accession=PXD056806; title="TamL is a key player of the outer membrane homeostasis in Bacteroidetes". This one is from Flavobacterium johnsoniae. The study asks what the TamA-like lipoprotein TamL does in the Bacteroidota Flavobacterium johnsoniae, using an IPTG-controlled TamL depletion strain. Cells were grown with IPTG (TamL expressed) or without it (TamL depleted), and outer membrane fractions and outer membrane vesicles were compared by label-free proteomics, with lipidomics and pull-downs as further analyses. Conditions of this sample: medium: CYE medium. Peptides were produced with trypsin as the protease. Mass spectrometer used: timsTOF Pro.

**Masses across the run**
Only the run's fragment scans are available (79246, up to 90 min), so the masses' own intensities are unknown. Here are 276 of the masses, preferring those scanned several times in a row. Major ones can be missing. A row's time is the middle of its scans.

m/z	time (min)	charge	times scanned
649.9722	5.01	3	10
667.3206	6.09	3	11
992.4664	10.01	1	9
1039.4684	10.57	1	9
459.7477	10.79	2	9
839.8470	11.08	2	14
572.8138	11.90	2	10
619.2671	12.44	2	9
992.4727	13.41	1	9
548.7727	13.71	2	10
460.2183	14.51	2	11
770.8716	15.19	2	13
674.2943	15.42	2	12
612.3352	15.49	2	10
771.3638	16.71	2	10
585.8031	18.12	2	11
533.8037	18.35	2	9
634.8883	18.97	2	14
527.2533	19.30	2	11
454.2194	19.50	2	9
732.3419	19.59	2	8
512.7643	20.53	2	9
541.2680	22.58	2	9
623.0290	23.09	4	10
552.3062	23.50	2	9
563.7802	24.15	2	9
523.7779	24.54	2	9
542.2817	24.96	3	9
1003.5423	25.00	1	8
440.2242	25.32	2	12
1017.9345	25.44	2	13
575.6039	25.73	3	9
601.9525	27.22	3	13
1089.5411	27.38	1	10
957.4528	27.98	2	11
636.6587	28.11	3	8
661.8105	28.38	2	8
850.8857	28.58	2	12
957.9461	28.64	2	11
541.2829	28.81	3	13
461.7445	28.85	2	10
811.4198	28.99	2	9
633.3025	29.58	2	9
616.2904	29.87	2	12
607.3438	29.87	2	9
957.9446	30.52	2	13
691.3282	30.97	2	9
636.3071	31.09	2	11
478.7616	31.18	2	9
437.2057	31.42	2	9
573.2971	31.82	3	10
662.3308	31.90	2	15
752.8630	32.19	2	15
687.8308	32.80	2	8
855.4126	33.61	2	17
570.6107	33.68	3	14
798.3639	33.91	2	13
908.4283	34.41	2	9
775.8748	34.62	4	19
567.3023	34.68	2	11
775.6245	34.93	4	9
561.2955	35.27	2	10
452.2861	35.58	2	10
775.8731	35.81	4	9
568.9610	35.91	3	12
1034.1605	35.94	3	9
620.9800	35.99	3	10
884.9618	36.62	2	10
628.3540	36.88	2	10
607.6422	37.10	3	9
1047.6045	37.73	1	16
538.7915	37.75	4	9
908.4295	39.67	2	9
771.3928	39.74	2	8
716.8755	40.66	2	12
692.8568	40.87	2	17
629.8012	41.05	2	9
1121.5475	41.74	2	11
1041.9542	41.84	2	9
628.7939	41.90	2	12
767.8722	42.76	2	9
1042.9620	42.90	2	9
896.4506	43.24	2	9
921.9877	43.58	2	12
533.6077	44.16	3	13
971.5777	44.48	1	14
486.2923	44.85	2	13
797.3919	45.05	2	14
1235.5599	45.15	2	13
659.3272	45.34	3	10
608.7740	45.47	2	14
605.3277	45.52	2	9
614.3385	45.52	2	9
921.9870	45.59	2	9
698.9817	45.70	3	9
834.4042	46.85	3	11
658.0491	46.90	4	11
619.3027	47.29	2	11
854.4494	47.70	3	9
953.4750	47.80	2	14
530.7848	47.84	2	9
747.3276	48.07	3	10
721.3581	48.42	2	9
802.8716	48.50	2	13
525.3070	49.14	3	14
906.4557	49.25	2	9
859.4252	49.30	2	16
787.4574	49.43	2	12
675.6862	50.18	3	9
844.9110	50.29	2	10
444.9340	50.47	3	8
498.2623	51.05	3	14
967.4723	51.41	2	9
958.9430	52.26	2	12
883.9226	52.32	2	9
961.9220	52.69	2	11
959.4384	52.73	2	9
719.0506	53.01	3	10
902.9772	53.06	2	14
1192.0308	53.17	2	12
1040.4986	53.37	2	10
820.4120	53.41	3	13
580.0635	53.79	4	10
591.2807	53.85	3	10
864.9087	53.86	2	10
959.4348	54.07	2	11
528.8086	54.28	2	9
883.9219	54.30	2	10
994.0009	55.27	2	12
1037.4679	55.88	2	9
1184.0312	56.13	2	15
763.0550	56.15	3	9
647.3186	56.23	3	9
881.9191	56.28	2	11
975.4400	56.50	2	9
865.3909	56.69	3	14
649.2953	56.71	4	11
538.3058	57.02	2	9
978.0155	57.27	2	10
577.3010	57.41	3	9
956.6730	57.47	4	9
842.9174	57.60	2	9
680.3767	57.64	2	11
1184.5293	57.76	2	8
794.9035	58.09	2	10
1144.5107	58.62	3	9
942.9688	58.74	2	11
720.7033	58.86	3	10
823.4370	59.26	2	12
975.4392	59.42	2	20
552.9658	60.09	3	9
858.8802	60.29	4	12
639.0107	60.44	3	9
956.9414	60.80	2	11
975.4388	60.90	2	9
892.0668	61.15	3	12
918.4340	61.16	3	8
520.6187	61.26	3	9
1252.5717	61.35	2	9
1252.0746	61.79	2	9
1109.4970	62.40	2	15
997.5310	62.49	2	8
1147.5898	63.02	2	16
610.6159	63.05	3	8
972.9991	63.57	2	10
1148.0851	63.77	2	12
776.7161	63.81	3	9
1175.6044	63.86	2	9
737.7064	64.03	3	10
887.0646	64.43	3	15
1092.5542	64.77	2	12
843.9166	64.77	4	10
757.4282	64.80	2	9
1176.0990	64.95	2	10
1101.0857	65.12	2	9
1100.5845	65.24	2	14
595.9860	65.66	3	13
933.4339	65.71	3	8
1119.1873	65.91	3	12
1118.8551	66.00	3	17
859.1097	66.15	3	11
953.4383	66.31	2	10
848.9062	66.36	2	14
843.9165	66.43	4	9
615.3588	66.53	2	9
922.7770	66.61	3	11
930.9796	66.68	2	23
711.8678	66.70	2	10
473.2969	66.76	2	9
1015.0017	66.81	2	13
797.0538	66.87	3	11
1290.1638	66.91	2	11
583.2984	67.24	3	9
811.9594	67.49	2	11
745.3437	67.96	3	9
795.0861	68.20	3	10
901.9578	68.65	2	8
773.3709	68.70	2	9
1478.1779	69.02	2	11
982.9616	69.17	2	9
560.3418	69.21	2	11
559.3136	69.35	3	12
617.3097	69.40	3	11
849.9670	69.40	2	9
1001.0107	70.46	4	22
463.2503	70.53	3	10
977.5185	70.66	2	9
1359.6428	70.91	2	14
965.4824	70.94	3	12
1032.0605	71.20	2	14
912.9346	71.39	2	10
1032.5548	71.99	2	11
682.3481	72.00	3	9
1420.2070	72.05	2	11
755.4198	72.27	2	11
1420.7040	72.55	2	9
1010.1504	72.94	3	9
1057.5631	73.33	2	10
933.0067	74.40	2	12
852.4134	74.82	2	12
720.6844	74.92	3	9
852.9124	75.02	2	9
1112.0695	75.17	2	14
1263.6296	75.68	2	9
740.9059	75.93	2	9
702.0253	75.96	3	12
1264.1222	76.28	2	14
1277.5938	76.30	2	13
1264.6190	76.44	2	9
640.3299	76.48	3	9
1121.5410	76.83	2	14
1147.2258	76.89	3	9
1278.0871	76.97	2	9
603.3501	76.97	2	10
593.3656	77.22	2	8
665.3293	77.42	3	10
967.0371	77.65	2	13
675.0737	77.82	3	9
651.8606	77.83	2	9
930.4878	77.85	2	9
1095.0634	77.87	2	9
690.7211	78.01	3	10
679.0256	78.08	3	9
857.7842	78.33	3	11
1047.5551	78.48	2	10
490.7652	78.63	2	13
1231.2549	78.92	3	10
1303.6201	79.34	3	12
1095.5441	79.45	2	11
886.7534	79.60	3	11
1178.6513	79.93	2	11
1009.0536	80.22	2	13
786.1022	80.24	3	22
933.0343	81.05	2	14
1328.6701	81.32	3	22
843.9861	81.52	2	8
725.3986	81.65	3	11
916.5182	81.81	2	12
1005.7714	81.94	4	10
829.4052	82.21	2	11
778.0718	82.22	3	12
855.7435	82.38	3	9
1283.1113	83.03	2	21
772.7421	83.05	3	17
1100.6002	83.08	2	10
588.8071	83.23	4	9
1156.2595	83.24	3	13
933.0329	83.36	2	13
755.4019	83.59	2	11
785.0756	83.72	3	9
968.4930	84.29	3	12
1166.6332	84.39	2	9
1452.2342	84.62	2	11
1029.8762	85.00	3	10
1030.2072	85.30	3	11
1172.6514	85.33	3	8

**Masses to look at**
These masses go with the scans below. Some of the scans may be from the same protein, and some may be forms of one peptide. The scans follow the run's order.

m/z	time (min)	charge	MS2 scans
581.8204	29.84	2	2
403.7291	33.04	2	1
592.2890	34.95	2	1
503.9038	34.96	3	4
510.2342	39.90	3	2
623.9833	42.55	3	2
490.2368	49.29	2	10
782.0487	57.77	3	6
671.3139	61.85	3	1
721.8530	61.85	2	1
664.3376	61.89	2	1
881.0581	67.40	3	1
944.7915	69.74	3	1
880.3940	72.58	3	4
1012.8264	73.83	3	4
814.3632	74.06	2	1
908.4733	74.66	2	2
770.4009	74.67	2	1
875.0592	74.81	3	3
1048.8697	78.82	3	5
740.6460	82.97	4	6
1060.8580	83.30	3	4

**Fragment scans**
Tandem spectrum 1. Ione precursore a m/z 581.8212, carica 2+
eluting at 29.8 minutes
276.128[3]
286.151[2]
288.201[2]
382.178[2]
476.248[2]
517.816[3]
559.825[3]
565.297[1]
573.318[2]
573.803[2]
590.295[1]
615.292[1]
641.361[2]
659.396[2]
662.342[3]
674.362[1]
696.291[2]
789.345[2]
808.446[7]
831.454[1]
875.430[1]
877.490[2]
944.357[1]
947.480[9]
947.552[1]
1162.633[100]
Fragment assignments:
  1162.633 parent
  288.201 y2
  286.151 b2
  659.396 y6
  573.318 parent-NH3^2
  877.490 y8
  641.361 y6-H2O
  615.292 b5-NH3
  875.430 b8
Interpretation: ERAFQVSGIR 90%
Protein: Xaa-Pro aminopeptidase (SAMN05444388_109128, A0A1M5S5B0)

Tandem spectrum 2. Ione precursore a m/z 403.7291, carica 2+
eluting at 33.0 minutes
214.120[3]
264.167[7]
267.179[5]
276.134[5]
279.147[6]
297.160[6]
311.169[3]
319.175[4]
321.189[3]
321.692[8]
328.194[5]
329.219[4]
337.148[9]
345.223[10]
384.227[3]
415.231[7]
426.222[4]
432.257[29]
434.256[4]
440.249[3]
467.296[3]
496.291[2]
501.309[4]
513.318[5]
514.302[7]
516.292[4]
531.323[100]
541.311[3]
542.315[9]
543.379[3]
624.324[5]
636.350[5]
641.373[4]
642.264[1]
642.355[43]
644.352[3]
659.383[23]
Fragment assignments:
  531.323 y5
  642.355 y6-NH3
  432.257 y4
  659.383 y6
  345.223 y3
  415.231 y4-NH3
  514.302 y5-NH3
  276.134 b2
  328.194 y3-NH3
  513.318 y5-H2O
  641.373 y6-H2O
  321.189 y6-H2O^2
Interpretation: FQVSGIR 98%
Protein: Xaa-Pro aminopeptidase (SAMN05444388_109128, A0A1M5S5B0)

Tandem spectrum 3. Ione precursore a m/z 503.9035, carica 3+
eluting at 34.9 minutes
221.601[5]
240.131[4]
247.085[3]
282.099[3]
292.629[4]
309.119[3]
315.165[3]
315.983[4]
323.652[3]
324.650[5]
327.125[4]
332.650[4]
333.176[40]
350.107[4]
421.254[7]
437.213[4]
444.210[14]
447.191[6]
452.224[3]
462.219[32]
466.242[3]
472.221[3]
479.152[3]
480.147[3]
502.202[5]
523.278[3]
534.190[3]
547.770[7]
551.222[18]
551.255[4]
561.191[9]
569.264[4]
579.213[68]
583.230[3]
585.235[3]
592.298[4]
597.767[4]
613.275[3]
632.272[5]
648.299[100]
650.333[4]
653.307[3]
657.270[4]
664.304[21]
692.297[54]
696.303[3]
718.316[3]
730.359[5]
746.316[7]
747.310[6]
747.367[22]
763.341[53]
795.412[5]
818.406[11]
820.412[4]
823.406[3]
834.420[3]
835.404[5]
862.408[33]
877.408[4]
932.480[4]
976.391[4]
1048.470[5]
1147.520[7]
Fragment assignments:
  648.299 y5
  579.213 b5
  692.297 b6
  763.341 b7
  333.176 y3
  862.408 b8
  462.219 y4
  747.367 y6
  664.304 a6
  551.222 a5
  444.210 y4-H2O
  818.406 y7
  746.316 b7-NH3
  421.254 internal HIAV
  1048.470 b9
  324.650 y5^2
  437.213 internal DHIA
  327.125 b3
  592.298 y10^2
  472.221 internal VWEG
  309.119 b3-H2O
  466.242 y8^2
  315.165 y3-H2O
Interpretation: [Glu->pyro-Glu]-ETNDHIAVWEGEK 75%; or another sequence or form 25%
Protein: Xaa-Pro aminopeptidase (SAMN05444388_109128, A0A1M5S5B0), if the peptide is right

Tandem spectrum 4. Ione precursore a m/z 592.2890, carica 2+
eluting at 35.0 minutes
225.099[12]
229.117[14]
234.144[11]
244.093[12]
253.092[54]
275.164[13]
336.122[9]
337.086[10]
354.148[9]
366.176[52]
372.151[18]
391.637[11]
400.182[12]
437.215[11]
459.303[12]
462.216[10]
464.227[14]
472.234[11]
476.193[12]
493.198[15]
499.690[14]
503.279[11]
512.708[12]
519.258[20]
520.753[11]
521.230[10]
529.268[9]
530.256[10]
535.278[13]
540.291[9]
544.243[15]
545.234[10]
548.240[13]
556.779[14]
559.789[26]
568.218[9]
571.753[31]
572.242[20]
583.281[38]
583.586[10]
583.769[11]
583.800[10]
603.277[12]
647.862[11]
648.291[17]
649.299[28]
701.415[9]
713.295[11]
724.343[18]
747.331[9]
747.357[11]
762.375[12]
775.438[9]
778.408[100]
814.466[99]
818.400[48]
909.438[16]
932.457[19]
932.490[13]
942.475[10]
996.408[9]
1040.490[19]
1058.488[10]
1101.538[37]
Fragment assignments:
  253.092 b2
  366.176 b3
  818.400 y7
  583.281 parent-H2O^2
  648.291 y5
  225.099 a2
  437.215 b4
  583.769 parent-NH3^2
  747.357 y6
  462.216 y4
Interpretation: DHIAVWEGEK 99%
Protein: Xaa-Pro aminopeptidase (SAMN05444388_109128, A0A1M5S5B0)

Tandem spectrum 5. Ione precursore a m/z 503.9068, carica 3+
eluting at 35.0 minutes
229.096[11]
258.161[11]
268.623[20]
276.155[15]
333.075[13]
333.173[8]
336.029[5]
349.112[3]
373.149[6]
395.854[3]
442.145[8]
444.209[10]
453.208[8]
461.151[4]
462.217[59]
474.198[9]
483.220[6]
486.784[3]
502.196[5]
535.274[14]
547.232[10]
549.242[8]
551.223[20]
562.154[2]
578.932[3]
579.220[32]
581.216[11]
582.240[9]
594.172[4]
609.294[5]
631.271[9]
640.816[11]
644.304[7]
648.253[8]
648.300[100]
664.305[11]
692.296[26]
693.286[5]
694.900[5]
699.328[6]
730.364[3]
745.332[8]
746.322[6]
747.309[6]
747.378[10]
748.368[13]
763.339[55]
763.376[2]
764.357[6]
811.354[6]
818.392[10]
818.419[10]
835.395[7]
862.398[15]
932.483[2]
Compared with scan 4, this peptide measures about 326.14 Da heavier. The peaks in common include that scan's y4, y5 and y7. Shifted by that mass: that scan's b2 to 579.220 (b5 here), b3 to 692.296 (b6 here), b4 to 763.339 (b7 here).
Fragment assignments:
  648.300 y5
  462.217 y4
  763.339 b7
  579.220 b5
  692.296 b6
  276.155 y2
  862.398 b8
  664.305 a6
  747.378 y6
  818.392 y7
  444.209 y4-H2O
  631.271 y5-NH3
  333.173 y3
  745.332 b7-H2O
  373.149 internal WEG
  746.322 b7-NH3
Interpretation: [Glu->pyro-Glu]-ETNDHIAVWEGEK 70%; or another sequence or form 30%
Protein: Xaa-Pro aminopeptidase (SAMN05444388_109128, A0A1M5S5B0), if the peptide is right

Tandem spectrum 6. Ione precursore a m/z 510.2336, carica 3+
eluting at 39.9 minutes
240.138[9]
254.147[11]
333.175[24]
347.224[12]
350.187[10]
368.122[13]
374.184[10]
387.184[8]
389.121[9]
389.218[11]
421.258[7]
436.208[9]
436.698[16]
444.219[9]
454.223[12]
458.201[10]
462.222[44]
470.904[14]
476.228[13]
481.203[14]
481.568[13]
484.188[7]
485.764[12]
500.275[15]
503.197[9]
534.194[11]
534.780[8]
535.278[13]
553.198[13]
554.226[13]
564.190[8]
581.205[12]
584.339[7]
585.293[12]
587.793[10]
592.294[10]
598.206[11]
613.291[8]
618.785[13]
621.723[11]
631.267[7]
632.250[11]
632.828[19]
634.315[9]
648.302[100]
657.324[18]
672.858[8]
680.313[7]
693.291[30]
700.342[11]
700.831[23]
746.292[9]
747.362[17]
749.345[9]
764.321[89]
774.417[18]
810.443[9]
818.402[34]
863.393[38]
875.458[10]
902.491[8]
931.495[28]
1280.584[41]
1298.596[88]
Against scan 4, this peptide measures about 345.12 Da heavier. Recurring here: scan 4's y4, y5, y6 and y7. Moved by the same mass: scan 4's b2 to 598.206 (b5 here).
Fragment assignments:
  648.302 y5
  764.321 b7-H2O
  1298.596 y11
  462.222 y4
  1280.584 y11-H2O
  863.393 b8-H2O
  818.402 y7
  693.291 b6-H2O
  931.495 y8
  333.175 y3
  747.362 y6
  481.203 internal N[Deamidated]DHI
  368.122 internal N[Deamidated]DH
  598.206 b5
  700.342 y12^2
  592.294 y10^2
  374.184 y6^2
  534.780 y9^2
  421.258 internal HIAV
  631.267 y5-NH3
Interpretation: ETN[Deamidated]DHIAVWEGEK 95%
Protein: Xaa-Pro aminopeptidase (SAMN05444388_109128, A0A1M5S5B0)

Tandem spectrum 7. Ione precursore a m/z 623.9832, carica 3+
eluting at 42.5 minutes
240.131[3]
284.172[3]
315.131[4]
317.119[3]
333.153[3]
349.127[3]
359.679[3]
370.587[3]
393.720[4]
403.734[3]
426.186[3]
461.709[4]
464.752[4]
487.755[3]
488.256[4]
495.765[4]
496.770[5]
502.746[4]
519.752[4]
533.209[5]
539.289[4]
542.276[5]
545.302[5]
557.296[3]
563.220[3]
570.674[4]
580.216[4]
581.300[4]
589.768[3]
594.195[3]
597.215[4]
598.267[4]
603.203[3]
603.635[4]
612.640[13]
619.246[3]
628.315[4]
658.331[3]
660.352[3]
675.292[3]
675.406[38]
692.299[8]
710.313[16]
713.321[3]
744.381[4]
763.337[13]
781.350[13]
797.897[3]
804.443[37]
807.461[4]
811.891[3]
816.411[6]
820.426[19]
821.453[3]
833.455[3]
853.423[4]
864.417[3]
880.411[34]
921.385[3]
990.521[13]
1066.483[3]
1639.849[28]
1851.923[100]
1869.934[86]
Fragment assignments:
  1869.934 parent
  675.406 y6
  804.443 y7
  880.411 b8
  1639.849 y14
  820.426 y14^2
  710.313 b6
  763.337 b7-H2O
  781.350 b7
  990.521 y8
  692.299 b6-H2O
  545.302 y9^2
  597.215 b5
  495.765 y8^2
  393.720 y7-H2O^2
  598.267 b10^2
  853.423 b15-H2O^2
  811.891 b14^2
  589.768 b10-NH3^2
  1066.483 b9
Interpretation: ETNDHIAVWEGEKLTK 99%
Protein: Xaa-Pro aminopeptidase (SAMN05444388_109128, A0A1M5S5B0)

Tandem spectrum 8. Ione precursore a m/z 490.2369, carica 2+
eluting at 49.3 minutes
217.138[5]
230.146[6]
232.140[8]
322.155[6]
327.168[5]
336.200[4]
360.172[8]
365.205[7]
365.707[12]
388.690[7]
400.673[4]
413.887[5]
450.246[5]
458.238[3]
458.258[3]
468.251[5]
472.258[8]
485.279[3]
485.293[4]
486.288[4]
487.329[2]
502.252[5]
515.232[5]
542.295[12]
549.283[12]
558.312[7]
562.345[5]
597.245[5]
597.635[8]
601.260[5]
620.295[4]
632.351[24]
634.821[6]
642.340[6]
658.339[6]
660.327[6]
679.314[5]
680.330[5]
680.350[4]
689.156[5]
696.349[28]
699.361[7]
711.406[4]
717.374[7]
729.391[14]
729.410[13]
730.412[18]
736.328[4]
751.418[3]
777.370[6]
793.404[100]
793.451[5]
Fragment assignments:
  793.404 y6
  696.349 y5
  632.351 y5-CH4SO
  549.283 y4
  472.258 internal PFNL
  388.690 y6-NH3^2
  322.155 y2
  679.314 y5-NH3
  458.238 parent-CH4SO^2
Interpretation: GEPFNLM[Oxidation]R 99%
Protein: Xaa-Pro aminopeptidase (SAMN05444388_109128, A0A1M5S5B0)

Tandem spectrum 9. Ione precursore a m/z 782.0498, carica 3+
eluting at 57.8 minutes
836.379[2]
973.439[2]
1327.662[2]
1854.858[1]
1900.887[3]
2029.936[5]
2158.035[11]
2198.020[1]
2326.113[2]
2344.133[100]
Fragment assignments:
  2344.133 parent
  2158.035 y18
  2029.936 y17
  1900.887 y16
  973.439 y8
  1327.662 y11
  836.379 y7
  1854.858 b16
  2198.020 b19
Interpretation: SVKESEEIDLIQHAC[Carbamidomethyl]DITEK 90%
Protein: Xaa-Pro aminopeptidase (SAMN05444388_109128, A0A1M5S5B0)

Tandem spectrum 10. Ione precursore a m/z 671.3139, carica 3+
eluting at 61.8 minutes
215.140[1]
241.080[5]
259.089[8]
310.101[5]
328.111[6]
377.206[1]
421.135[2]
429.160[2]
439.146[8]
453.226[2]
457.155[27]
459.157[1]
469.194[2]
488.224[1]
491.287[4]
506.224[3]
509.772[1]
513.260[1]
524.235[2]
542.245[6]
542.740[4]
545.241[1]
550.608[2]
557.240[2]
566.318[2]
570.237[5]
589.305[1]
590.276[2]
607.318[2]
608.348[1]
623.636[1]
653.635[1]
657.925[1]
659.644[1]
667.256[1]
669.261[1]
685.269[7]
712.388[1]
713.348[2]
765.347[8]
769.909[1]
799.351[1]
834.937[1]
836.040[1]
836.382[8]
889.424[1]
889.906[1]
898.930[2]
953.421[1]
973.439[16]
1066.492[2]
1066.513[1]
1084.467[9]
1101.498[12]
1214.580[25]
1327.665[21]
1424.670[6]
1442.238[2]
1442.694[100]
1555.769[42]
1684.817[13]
Against scan 9, this peptide measures about 332.21 Da lighter. Shared peaks include scan 9's y7, y8 and y11.
Fragment assignments:
  1442.694 y12
  1555.769 y13
  457.155 b4
  1214.580 y10
  1327.665 y11
  973.439 y8
  1684.817 y14
  1101.498 y9
  1084.467 y9-NH3
  439.146 b4-H2O
  765.347 y6
  836.382 y7
  685.269 b6
  1424.670 y12-H2O
  328.111 b3
  542.245 y9-H2O^2
  570.237 b5
  310.101 b3-H2O
  542.740 y9-NH3^2
  898.930 y15-NH3^2
  429.160 a4
  377.206 y3
  667.256 b6-H2O
  215.140 internal IT
Interpretation: [Glu->pyro-Glu]-ESEEIDLIQHAC[Carbamidomethyl]DITEK 70%; or another sequence or form 30%
Protein: Xaa-Pro aminopeptidase (SAMN05444388_109128, A0A1M5S5B0), if the peptide is right

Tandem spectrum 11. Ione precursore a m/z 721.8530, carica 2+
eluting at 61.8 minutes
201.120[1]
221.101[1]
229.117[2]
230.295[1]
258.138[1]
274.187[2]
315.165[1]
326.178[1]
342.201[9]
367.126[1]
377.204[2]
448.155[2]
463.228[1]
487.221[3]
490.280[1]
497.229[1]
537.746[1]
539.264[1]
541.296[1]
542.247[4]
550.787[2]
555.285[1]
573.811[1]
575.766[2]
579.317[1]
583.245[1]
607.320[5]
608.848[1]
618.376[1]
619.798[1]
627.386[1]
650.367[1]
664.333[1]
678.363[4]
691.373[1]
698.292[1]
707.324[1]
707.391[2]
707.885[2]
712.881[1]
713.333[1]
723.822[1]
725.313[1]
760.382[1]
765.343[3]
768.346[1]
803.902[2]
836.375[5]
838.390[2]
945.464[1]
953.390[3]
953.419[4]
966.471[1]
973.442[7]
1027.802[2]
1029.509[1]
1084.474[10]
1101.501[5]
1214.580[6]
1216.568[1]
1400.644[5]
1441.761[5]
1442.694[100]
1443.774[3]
Against scan 9, this peptide measures about 901.44 Da lighter. Recurring here: that scan's y7 and y8. Shifted by that mass: that scan's b16 to 953.419 (b8 here).
Fragment assignments:
  1442.694 parent
  1084.474 y9-NH3
  342.201 b3
  973.442 y8
  1214.580 y10
  607.320 b5
  1101.501 y9
  836.375 y7
  542.247 y9-H2O^2
  953.419 b8
  678.363 b6
  765.343 y6
  487.221 y8^2
  377.204 y3
  838.390 b7
  575.766 b10-NH3^2
  229.117 b2
  201.120 a2
  664.333 y11^2
  490.280 y4
  713.333 parent-NH3^2
Interpretation: DLIQHAC[Carbamidomethyl]DITEK 99%
Protein: Xaa-Pro aminopeptidase (SAMN05444388_109128, A0A1M5S5B0)

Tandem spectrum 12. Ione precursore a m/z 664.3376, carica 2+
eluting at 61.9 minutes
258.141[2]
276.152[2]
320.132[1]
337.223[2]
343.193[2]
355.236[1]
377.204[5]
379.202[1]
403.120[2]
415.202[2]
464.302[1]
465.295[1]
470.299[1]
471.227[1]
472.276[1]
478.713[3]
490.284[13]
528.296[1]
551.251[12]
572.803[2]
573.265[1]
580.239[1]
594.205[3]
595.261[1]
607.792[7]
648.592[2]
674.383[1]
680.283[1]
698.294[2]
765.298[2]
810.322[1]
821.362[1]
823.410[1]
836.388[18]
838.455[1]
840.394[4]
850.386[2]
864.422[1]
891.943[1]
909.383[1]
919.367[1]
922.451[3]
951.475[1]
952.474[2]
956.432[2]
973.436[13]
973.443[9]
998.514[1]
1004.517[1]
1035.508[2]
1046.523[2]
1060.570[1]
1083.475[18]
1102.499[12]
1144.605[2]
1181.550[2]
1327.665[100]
Against scan 11, this peptide measures about 115.03 Da lighter. Shared peaks include that scan's y3, y4, y7 and y8.
Fragment assignments:
  1327.665 parent
  1083.475 y9-H2O
  836.388 y7
  490.284 y4
  551.251 y9^2
  973.443 y8
  607.792 y10^2
  377.204 y3
  478.713 y8-NH3^2
  956.432 y8-NH3
  1181.550 b10
  337.223 b3-H2O
  258.141 y2-H2O
  276.152 y2
  1035.508 b9-NH3
  355.236 b3
  472.276 y4-H2O
  821.362 b7-NH3
  951.475 b8
Interpretation: LIQHAC[Carbamidomethyl]DITEK 99%
Protein: Xaa-Pro aminopeptidase (SAMN05444388_109128, A0A1M5S5B0)

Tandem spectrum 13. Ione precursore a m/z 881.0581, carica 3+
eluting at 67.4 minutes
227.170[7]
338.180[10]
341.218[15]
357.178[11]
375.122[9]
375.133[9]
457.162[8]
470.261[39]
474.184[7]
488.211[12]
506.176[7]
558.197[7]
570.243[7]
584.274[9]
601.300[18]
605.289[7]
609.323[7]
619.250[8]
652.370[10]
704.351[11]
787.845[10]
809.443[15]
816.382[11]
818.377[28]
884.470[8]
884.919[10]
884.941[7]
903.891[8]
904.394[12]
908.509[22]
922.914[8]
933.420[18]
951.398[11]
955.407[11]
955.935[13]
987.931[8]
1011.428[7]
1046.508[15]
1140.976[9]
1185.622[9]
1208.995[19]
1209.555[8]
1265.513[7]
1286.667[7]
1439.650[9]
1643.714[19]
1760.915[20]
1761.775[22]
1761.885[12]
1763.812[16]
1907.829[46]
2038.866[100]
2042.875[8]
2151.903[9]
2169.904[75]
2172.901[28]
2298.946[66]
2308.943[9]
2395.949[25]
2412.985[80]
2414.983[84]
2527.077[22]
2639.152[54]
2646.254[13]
Fragment assignments:
  2038.866 y16
  1907.829 y15
  1643.714 y13
  933.420 y7
  1046.508 y8
  904.394 y14^2 iso1
  357.178 internal LNE
  338.180 y2
  1439.650 y11-H2O
  903.891 y14^2
  1209.555 y9
  605.289 y9^2
  1011.428 y16-NH3^2
Interpretation: VLNEM[Oxidation]MTYADTM[Oxidation]YINTNEHYR 60%; or VLNEMM[Oxidation]TYADTM[Oxidation]YINTNEHYR 30%
The site of the modification is ambiguous.
Protein: a variant or close relative of Xaa-Pro aminopeptidase (SAMN05444388_109128, A0A1M5S5B0)
Probably co-isolated: TENETNYVSAYIDLK [z=2] - b4 474.184, y7 809.443, y8 908.509, y10 1185.622, y11 1286.667

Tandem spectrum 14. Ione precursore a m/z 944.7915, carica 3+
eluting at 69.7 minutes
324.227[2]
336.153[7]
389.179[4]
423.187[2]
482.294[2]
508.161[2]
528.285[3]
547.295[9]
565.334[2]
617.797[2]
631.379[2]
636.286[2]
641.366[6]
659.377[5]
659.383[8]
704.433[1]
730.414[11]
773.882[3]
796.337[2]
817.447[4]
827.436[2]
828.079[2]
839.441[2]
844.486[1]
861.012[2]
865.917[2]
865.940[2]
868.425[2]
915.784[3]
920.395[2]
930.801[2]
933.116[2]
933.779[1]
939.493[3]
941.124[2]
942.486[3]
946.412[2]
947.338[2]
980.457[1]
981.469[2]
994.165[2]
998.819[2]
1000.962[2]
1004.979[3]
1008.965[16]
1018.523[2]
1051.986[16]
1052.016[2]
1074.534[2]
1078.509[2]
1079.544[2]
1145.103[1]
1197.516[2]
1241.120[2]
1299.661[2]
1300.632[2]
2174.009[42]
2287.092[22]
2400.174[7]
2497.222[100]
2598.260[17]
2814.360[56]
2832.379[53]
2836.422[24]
Fragment assignments:
  2497.222 y22
  2832.379 parent
  2174.009 y19
  2287.092 y20
  2598.260 y23
  1051.986 y18^2
  730.414 b7
  2400.174 y21
  336.153 b3
  641.366 b6-H2O
  659.377 b6
  817.447 b8
  528.285 b5-H2O
  324.227 internal PII
  1078.509 y19-H2O^2
  865.917 y14^2
  920.395 y7
  482.294 internal PIIAS
  631.379 a6
Interpretation: AYTPIIASGNNANVLHYIENNQQC[Carbamidomethyl]K 90%
Protein: Xaa-Pro aminopeptidase (SAMN05444388_109128, A0A1M5S5B0)

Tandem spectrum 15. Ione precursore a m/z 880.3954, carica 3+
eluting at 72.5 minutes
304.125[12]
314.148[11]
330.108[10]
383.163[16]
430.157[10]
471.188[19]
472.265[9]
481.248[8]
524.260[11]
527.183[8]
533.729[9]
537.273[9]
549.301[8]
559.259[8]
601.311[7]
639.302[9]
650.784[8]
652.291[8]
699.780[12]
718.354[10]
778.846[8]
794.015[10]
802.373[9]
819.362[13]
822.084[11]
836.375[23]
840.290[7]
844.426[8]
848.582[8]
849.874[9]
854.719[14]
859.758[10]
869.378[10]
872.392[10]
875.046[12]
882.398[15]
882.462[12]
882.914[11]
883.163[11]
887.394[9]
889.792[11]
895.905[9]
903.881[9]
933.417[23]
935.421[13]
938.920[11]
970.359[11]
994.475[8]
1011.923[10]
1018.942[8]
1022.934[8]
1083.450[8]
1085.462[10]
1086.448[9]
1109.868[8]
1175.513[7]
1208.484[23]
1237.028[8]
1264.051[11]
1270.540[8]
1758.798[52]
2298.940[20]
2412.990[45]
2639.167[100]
Fragment assignments:
  2639.167 parent
  2412.990 y19
  933.417 y7
  2298.940 y18
  819.362 y6
  1085.462 y17^2
  1011.923 y16^2
  887.394 y14-NH3^2
  895.905 y14^2
  778.846 y12^2
Interpretation: ILNEM[Oxidation]MTYADTMYINTNEHYR 50%; or ILNEMM[Oxidation]TYADTMYINTNEHYR 35%; or ILNEMMTYADTM[Oxidation]YINTNEHYR 5%
The site of the modification is ambiguous.
Protein: Xaa-Pro aminopeptidase (SAMN05444388_109128, A0A1M5S5B0)

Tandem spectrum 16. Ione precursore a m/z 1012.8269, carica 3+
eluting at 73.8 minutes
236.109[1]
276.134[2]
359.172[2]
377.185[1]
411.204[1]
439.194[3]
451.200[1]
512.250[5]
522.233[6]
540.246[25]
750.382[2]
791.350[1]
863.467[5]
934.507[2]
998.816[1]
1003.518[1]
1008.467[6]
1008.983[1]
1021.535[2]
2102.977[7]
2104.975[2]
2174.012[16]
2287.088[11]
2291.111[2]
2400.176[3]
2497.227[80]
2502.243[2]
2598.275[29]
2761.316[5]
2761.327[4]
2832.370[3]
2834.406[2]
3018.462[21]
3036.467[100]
Relative to scan 14, the neutral mass is about 204.11 Da heavier. Shared peaks include that scan's y19, y20, y21, y22 and y23. Shifted by that mass: scan 14's b6 to 863.467 (b8 here), b7 to 934.507 (b9 here), b8 to 1021.535 (b10 here).
Fragment assignments:
  3036.467 parent
  2497.227 y22
  2598.275 y23
  540.246 b5
  2174.012 y19
  2287.088 y20
  2102.977 y18
  522.233 b5-H2O
  1008.467 y17^2
  863.467 b8
  512.250 a5
  2761.327 y24
  439.194 b4
  2832.370 y25
  2400.176 y21
  1021.535 b10
  934.507 b9
  750.382 b7
  276.134 b3
  411.204 a4
  1003.518 b10-H2O
  791.350 y6
Interpretation: GFAYTPIIASGNNANVLHYIENNQQC[Carbamidomethyl]K 90%
Protein: Xaa-Pro aminopeptidase (SAMN05444388_109128, A0A1M5S5B0)

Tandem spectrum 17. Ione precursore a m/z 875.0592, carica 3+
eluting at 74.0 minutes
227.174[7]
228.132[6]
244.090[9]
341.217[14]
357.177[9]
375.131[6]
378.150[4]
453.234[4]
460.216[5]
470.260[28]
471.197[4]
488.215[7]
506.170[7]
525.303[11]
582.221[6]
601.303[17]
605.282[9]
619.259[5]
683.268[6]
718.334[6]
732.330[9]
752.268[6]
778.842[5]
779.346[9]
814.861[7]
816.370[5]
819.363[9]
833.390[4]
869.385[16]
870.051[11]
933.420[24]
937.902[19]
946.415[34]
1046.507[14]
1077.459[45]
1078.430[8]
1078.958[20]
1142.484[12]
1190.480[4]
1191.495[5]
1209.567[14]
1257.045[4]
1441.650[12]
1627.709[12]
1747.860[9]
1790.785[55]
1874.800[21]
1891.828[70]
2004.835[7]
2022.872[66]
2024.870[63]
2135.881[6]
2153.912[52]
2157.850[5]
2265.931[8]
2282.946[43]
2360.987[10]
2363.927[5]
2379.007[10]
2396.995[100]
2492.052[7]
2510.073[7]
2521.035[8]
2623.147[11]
Fragment assignments:
  2396.995 y19
  1891.828 y15
  2022.872 y16
  1790.785 y14
  2153.912 y17
  1077.459 y17^2
  2282.946 y18
  946.415 y15^2
  470.260 b4
  933.420 y7
  1874.800 y15-NH3
  937.902 y15-NH3^2
  601.303 b5
  869.385 parent-NH3^3
  1209.567 y9
  341.217 b3
  1046.507 y8
  1441.650 y11
  1627.709 y13
  2623.147 parent
  2379.007 y19-H2O
  244.090 internal NE
  357.177 internal LNE
  605.282 y9^2
  732.330 b6
  779.346 y12^2 iso1
  819.363 y6
  2265.931 y18-NH3
  2004.835 y16-H2O
  2510.073 y20
  488.215 internal LNEM
  2492.052 y20-H2O
  227.174 b2
  506.170 internal NEMM
  2135.881 y17-H2O
  375.131 internal NEM
  718.334 y5
  778.842 y12^2
  816.370 b7-NH3
  453.234 b4-NH3
  1190.480 y19-NH3^2
  833.390 b7
Interpretation: ILNEMMTYADTMYINTNEHYR 99%
Protein: Xaa-Pro aminopeptidase (SAMN05444388_109128, A0A1M5S5B0)

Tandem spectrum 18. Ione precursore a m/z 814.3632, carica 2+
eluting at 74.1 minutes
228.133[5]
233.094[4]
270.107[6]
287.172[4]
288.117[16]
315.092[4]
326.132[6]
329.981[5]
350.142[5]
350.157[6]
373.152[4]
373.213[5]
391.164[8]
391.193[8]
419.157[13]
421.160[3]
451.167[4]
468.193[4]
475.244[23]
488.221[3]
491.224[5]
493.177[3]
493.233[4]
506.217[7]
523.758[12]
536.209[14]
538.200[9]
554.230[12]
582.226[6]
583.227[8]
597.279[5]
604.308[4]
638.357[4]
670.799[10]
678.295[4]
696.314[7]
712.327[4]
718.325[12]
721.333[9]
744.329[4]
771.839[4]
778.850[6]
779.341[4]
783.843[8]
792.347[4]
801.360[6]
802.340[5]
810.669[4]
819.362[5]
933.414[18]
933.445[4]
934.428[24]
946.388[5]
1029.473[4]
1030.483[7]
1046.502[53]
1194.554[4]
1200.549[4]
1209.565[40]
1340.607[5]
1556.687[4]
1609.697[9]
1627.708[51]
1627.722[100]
Against scan 17, the neutral mass is about 995.44 Da lighter. Recurring here: scan 17's y5, y6, y7, y8, y9 and y12^2.
Fragment assignments:
  1627.722 parent
  1046.502 y8
  1209.565 y9
  475.244 y3
  933.414 y7
  288.117 b3
  419.157 b4
  554.230 a5
  718.325 y5
  523.758 y8^2
  670.799 y10^2
  721.333 y11^2
  391.164 a4
  582.226 b5
  801.360 y6-H2O
  270.107 b3-H2O
  778.850 y12^2
  819.362 y6
  802.340 y6-NH3
  1340.607 y10
  1029.473 y8-NH3
  1556.687 y12
  712.327 y11-H2O^2
Interpretation: ADTMYINTNEHYR 99%
Protein: Xaa-Pro aminopeptidase (SAMN05444388_109128, A0A1M5S5B0)

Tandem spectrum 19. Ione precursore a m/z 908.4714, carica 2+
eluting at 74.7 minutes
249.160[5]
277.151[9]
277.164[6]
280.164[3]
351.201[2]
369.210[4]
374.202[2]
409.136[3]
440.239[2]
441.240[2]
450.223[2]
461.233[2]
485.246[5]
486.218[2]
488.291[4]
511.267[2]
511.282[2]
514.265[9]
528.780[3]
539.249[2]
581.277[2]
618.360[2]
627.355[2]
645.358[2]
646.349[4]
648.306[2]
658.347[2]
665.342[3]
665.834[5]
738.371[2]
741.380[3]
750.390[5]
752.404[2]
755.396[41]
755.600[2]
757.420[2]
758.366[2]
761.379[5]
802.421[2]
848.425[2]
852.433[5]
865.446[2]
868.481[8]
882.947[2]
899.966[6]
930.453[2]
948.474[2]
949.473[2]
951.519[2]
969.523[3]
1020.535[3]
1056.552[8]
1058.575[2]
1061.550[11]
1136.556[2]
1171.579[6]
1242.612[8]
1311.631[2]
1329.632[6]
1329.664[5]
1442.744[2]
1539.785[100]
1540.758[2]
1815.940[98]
Fragment assignments:
  1539.785 y14
  1815.940 parent
  755.396 y6
  1061.550 b10
  277.151 b2
  1242.612 y11
  868.481 y7
  1056.552 y9
  899.966 parent-NH3^2
  1171.579 y10
  761.379 y14-H2O^2
  1329.664 y12
  249.160 a2
  369.210 internal PISA
  665.342 y12^2
  528.780 y9^2
  969.523 y8
  511.267 y4
  627.355 b6-H2O
  645.358 b6
  951.519 y8-H2O
  1311.631 y12-H2O
  658.347 y5
  374.202 b3
  949.473 b9 iso1
  948.474 b9
  738.371 y6-NH3
  930.453 b9-H2O
  581.277 internal PFAQH
  1442.744 y13
  440.239 y3
Interpretation: IYPISADSTLPFAQHR 99%
Protein: Xaa-Pro aminopeptidase (SAMN05444388_109128, A0A1M5S5B0)

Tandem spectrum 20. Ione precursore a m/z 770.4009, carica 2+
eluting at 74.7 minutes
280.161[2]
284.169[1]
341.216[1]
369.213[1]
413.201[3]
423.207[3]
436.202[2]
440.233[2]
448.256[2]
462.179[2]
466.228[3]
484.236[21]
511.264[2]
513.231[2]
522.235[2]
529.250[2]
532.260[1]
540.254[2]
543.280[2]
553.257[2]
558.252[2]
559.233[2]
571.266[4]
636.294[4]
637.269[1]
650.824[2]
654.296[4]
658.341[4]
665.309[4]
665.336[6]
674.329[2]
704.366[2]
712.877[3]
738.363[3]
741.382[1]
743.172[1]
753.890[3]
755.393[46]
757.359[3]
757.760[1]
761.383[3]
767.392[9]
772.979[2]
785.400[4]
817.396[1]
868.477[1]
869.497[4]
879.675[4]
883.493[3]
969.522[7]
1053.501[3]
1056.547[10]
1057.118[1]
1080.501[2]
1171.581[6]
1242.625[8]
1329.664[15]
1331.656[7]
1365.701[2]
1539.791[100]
Against scan 19, the neutral mass is about 276.14 Da lighter. Recurring here: that scan's y6, y7, y8, y9, y10, y11, y12 and y12^2. Shifted by that mass: scan 19's b6 to 369.213 (b4 here), b10 to 785.400 (b8 here).
Fragment assignments:
  1539.791 parent
  755.393 y6
  484.236 b5
  1329.664 y12
  1056.547 y9
  767.392 b8-H2O
  1242.625 y11
  969.522 y8
  665.336 y12^2
  1171.581 y10
  571.266 b6
  658.341 y5
  785.400 b8
  761.383 parent-H2O^2
  423.207 y3-NH3
  712.877 y13-H2O^2
  466.228 b5-H2O
  738.363 y6-NH3
  280.161 b3-H2O
  674.329 b13-H2O^2
  440.233 y3
  553.257 b6-H2O
  511.264 y4
  1365.701 b13
  543.280 a6
  369.213 b4
  341.216 a4
  868.477 y7
Interpretation: PISADSTLPFAQHR 99%
Protein: Xaa-Pro aminopeptidase (SAMN05444388_109128, A0A1M5S5B0)

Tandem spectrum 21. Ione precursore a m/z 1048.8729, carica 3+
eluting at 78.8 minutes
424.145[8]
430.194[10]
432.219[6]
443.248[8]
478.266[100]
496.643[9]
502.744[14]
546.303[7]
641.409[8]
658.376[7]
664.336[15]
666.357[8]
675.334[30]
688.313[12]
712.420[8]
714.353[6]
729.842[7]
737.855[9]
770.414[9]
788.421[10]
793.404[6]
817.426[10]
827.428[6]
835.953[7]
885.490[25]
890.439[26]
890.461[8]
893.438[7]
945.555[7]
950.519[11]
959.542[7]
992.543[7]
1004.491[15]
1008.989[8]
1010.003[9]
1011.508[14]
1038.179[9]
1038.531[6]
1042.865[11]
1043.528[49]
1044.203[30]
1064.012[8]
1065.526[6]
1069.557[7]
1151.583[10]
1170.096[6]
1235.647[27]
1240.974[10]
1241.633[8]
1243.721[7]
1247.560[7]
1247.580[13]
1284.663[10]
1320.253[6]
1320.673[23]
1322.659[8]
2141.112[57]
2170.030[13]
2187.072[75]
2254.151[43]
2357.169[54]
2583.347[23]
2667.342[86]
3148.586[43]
Fragment assignments:
  478.266 y4
  2667.342 b24
  2187.072 y19
  2141.112 b20
  2357.169 y21
  675.334 b6
  1235.647 y22^2
  890.439 y7
  885.490 b17^2
  2583.347 y23
  664.336 y5
  1004.491 y8
  502.744 y8^2
  2170.030 y19-NH3
  688.313 y11^2
  1042.865 parent-H2O^3
  430.194 internal DKAD
  788.421 b7
  737.855 y12^2
  770.414 b7-H2O
  443.248 internal SELL
  1008.989 y17^2
  835.953 b16^2
  1247.560 y10
  1170.096 y21-H2O^2
  1065.526 y18^2
  827.428 b8-H2O
Interpretation: IMTSELLGLGLLDKADVQNENPEWPAYK 99%
Protein: Xaa-Pro aminopeptidase (SAMN05444388_109128, A0A1M5S5B0)

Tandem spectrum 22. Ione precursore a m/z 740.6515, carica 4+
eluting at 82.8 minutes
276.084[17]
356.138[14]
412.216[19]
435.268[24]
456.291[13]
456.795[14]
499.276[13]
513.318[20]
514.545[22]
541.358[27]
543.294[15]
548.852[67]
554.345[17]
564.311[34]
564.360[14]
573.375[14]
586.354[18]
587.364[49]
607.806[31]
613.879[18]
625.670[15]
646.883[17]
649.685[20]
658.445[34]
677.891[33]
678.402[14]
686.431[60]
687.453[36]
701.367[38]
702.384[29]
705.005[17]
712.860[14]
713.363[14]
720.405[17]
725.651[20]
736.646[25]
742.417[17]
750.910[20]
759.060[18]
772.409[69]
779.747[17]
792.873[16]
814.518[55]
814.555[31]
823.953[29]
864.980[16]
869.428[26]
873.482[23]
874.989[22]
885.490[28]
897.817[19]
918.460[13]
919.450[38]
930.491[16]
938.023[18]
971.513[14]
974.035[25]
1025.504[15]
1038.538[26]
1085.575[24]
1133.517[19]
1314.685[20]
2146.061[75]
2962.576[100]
Fragment assignments:
  2146.061 y18
  772.409 y6
  686.431 b6
  814.518 b7
  587.364 b5
  701.367 y5
  564.311 y4
  677.891 b12^2
  607.806 y10^2
  823.953 b14^2
  885.490 y7
  435.268 y3
  1085.575 y9
  873.482 b15^2
  513.318 b9^2
  750.910 b13-NH3^2
  412.216 internal PNVT
  938.023 b16^2
  554.345 b10-NH3^2
  864.980 b15-NH3^2
  543.294 y9^2
  625.670 b16^3
  456.795 b8^2 iso1
  713.363 y12-NH3^2
  712.860 y12-H2O^2
  456.291 b8^2
  918.460 y15^2
Interpretation: RLLGFVKPNVTEYEVEAELAHEFIR 99%
Protein: Xaa-Pro aminopeptidase (SAMN05444388_109128, A0A1M5S5B0)

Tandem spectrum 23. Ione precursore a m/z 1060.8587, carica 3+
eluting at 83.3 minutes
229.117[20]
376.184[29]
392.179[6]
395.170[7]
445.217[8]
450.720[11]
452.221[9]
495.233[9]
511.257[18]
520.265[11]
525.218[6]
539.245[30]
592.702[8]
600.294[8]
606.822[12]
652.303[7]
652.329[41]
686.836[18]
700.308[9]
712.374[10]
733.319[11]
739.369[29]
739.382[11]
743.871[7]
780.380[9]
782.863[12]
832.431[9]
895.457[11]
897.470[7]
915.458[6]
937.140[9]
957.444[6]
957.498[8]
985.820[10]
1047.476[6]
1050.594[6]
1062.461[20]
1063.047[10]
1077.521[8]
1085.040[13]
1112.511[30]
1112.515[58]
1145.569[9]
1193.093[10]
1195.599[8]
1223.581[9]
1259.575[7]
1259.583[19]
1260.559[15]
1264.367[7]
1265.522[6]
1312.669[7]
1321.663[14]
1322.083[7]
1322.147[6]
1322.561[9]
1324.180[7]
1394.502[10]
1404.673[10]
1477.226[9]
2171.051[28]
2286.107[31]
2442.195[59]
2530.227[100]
Fragment assignments:
  2442.195 y21
  652.329 b5
  2286.107 y19
  539.245 b4
  1112.511 y9
  739.369 b6
  376.184 b3
  2171.051 y18
  229.117 b2
  1259.583 y10
  686.836 y11^2
  511.257 a4
  1321.663 y23^2
  450.720 y7^2
  895.457 b8
  1193.093 y20^2
  957.498 y16^2
  1077.521 y18-NH3^2
  395.170 internal EHQ
  1312.669 y23-H2O^2
Interpretation: DIFYLSGVDQEESVLLLFPDAPYEHQR 99%
Protein: Xaa-Pro aminopeptidase (SAMN05444388_109128, A0A1M5S5B0)

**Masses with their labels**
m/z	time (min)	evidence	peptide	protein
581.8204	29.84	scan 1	ERAFQVSGIR	Xaa-Pro aminopeptidase (A0A1M5S5B0)
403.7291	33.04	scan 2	FQVSGIR	Xaa-Pro aminopeptidase (A0A1M5S5B0)
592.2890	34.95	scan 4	DHIAVWEGEK	Xaa-Pro aminopeptidase (A0A1M5S5B0)
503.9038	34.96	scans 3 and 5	[Glu->pyro-Glu]-ETNDHIAVWEGEK (uncertain)	Xaa-Pro aminopeptidase (A0A1M5S5B0), if the peptide is right
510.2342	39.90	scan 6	ETN[Deamidated]DHIAVWEGEK	Xaa-Pro aminopeptidase (A0A1M5S5B0)
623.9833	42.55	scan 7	ETNDHIAVWEGEKLTK	Xaa-Pro aminopeptidase (A0A1M5S5B0)
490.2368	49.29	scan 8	GEPFNLM[Oxidation]R	Xaa-Pro aminopeptidase (A0A1M5S5B0)
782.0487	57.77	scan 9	SVKESEEIDLIQHAC[Carbamidomethyl]DITEK	Xaa-Pro aminopeptidase (A0A1M5S5B0)
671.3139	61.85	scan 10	[Glu->pyro-Glu]-ESEEIDLIQHAC[Carbamidomethyl]DITEK (uncertain)	Xaa-Pro aminopeptidase (A0A1M5S5B0), if the peptide is right
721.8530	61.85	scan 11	DLIQHAC[Carbamidomethyl]DITEK	Xaa-Pro aminopeptidase (A0A1M5S5B0)
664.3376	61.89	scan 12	LIQHAC[Carbamidomethyl]DITEK	Xaa-Pro aminopeptidase (A0A1M5S5B0)
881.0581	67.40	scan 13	VLNEM[Oxidation]MTYADTM[Oxidation]YINTNEHYR (site uncertain)	a variant or close relative of Xaa-Pro aminopeptidase (A0A1M5S5B0)
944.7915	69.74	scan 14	AYTPIIASGNNANVLHYIENNQQC[Carbamidomethyl]K	Xaa-Pro aminopeptidase (A0A1M5S5B0)
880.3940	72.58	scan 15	ILNEM[Oxidation]MTYADTMYINTNEHYR (site uncertain)	Xaa-Pro aminopeptidase (A0A1M5S5B0)
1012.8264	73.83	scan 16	GFAYTPIIASGNNANVLHYIENNQQC[Carbamidomethyl]K	Xaa-Pro aminopeptidase (A0A1M5S5B0)
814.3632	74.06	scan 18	ADTMYINTNEHYR	Xaa-Pro aminopeptidase (A0A1M5S5B0)
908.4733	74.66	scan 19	IYPISADSTLPFAQHR	Xaa-Pro aminopeptidase (A0A1M5S5B0)
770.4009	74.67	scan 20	PISADSTLPFAQHR	Xaa-Pro aminopeptidase (A0A1M5S5B0)
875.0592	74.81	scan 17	ILNEMMTYADTMYINTNEHYR	Xaa-Pro aminopeptidase (A0A1M5S5B0)
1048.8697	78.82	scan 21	IMTSELLGLGLLDKADVQNENPEWPAYK	Xaa-Pro aminopeptidase (A0A1M5S5B0)
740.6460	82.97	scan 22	RLLGFVKPNVTEYEVEAELAHEFIR	Xaa-Pro aminopeptidase (A0A1M5S5B0)
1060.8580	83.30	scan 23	DIFYLSGVDQEESVLLLFPDAPYEHQR	Xaa-Pro aminopeptidase (A0A1M5S5B0)

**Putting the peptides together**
- Scans 1, 2, 4, 6, 7, 8, 9, 11, 12, 13, 14, 15, 16, 17, 18, 19, 20, 21, 22 and 23: 19 peptides of Xaa-Pro aminopeptidase (SAMN05444388_109128, A0A1M5S5B0) or of its close relatives. Scans 3, 5 and 10 may belong here too.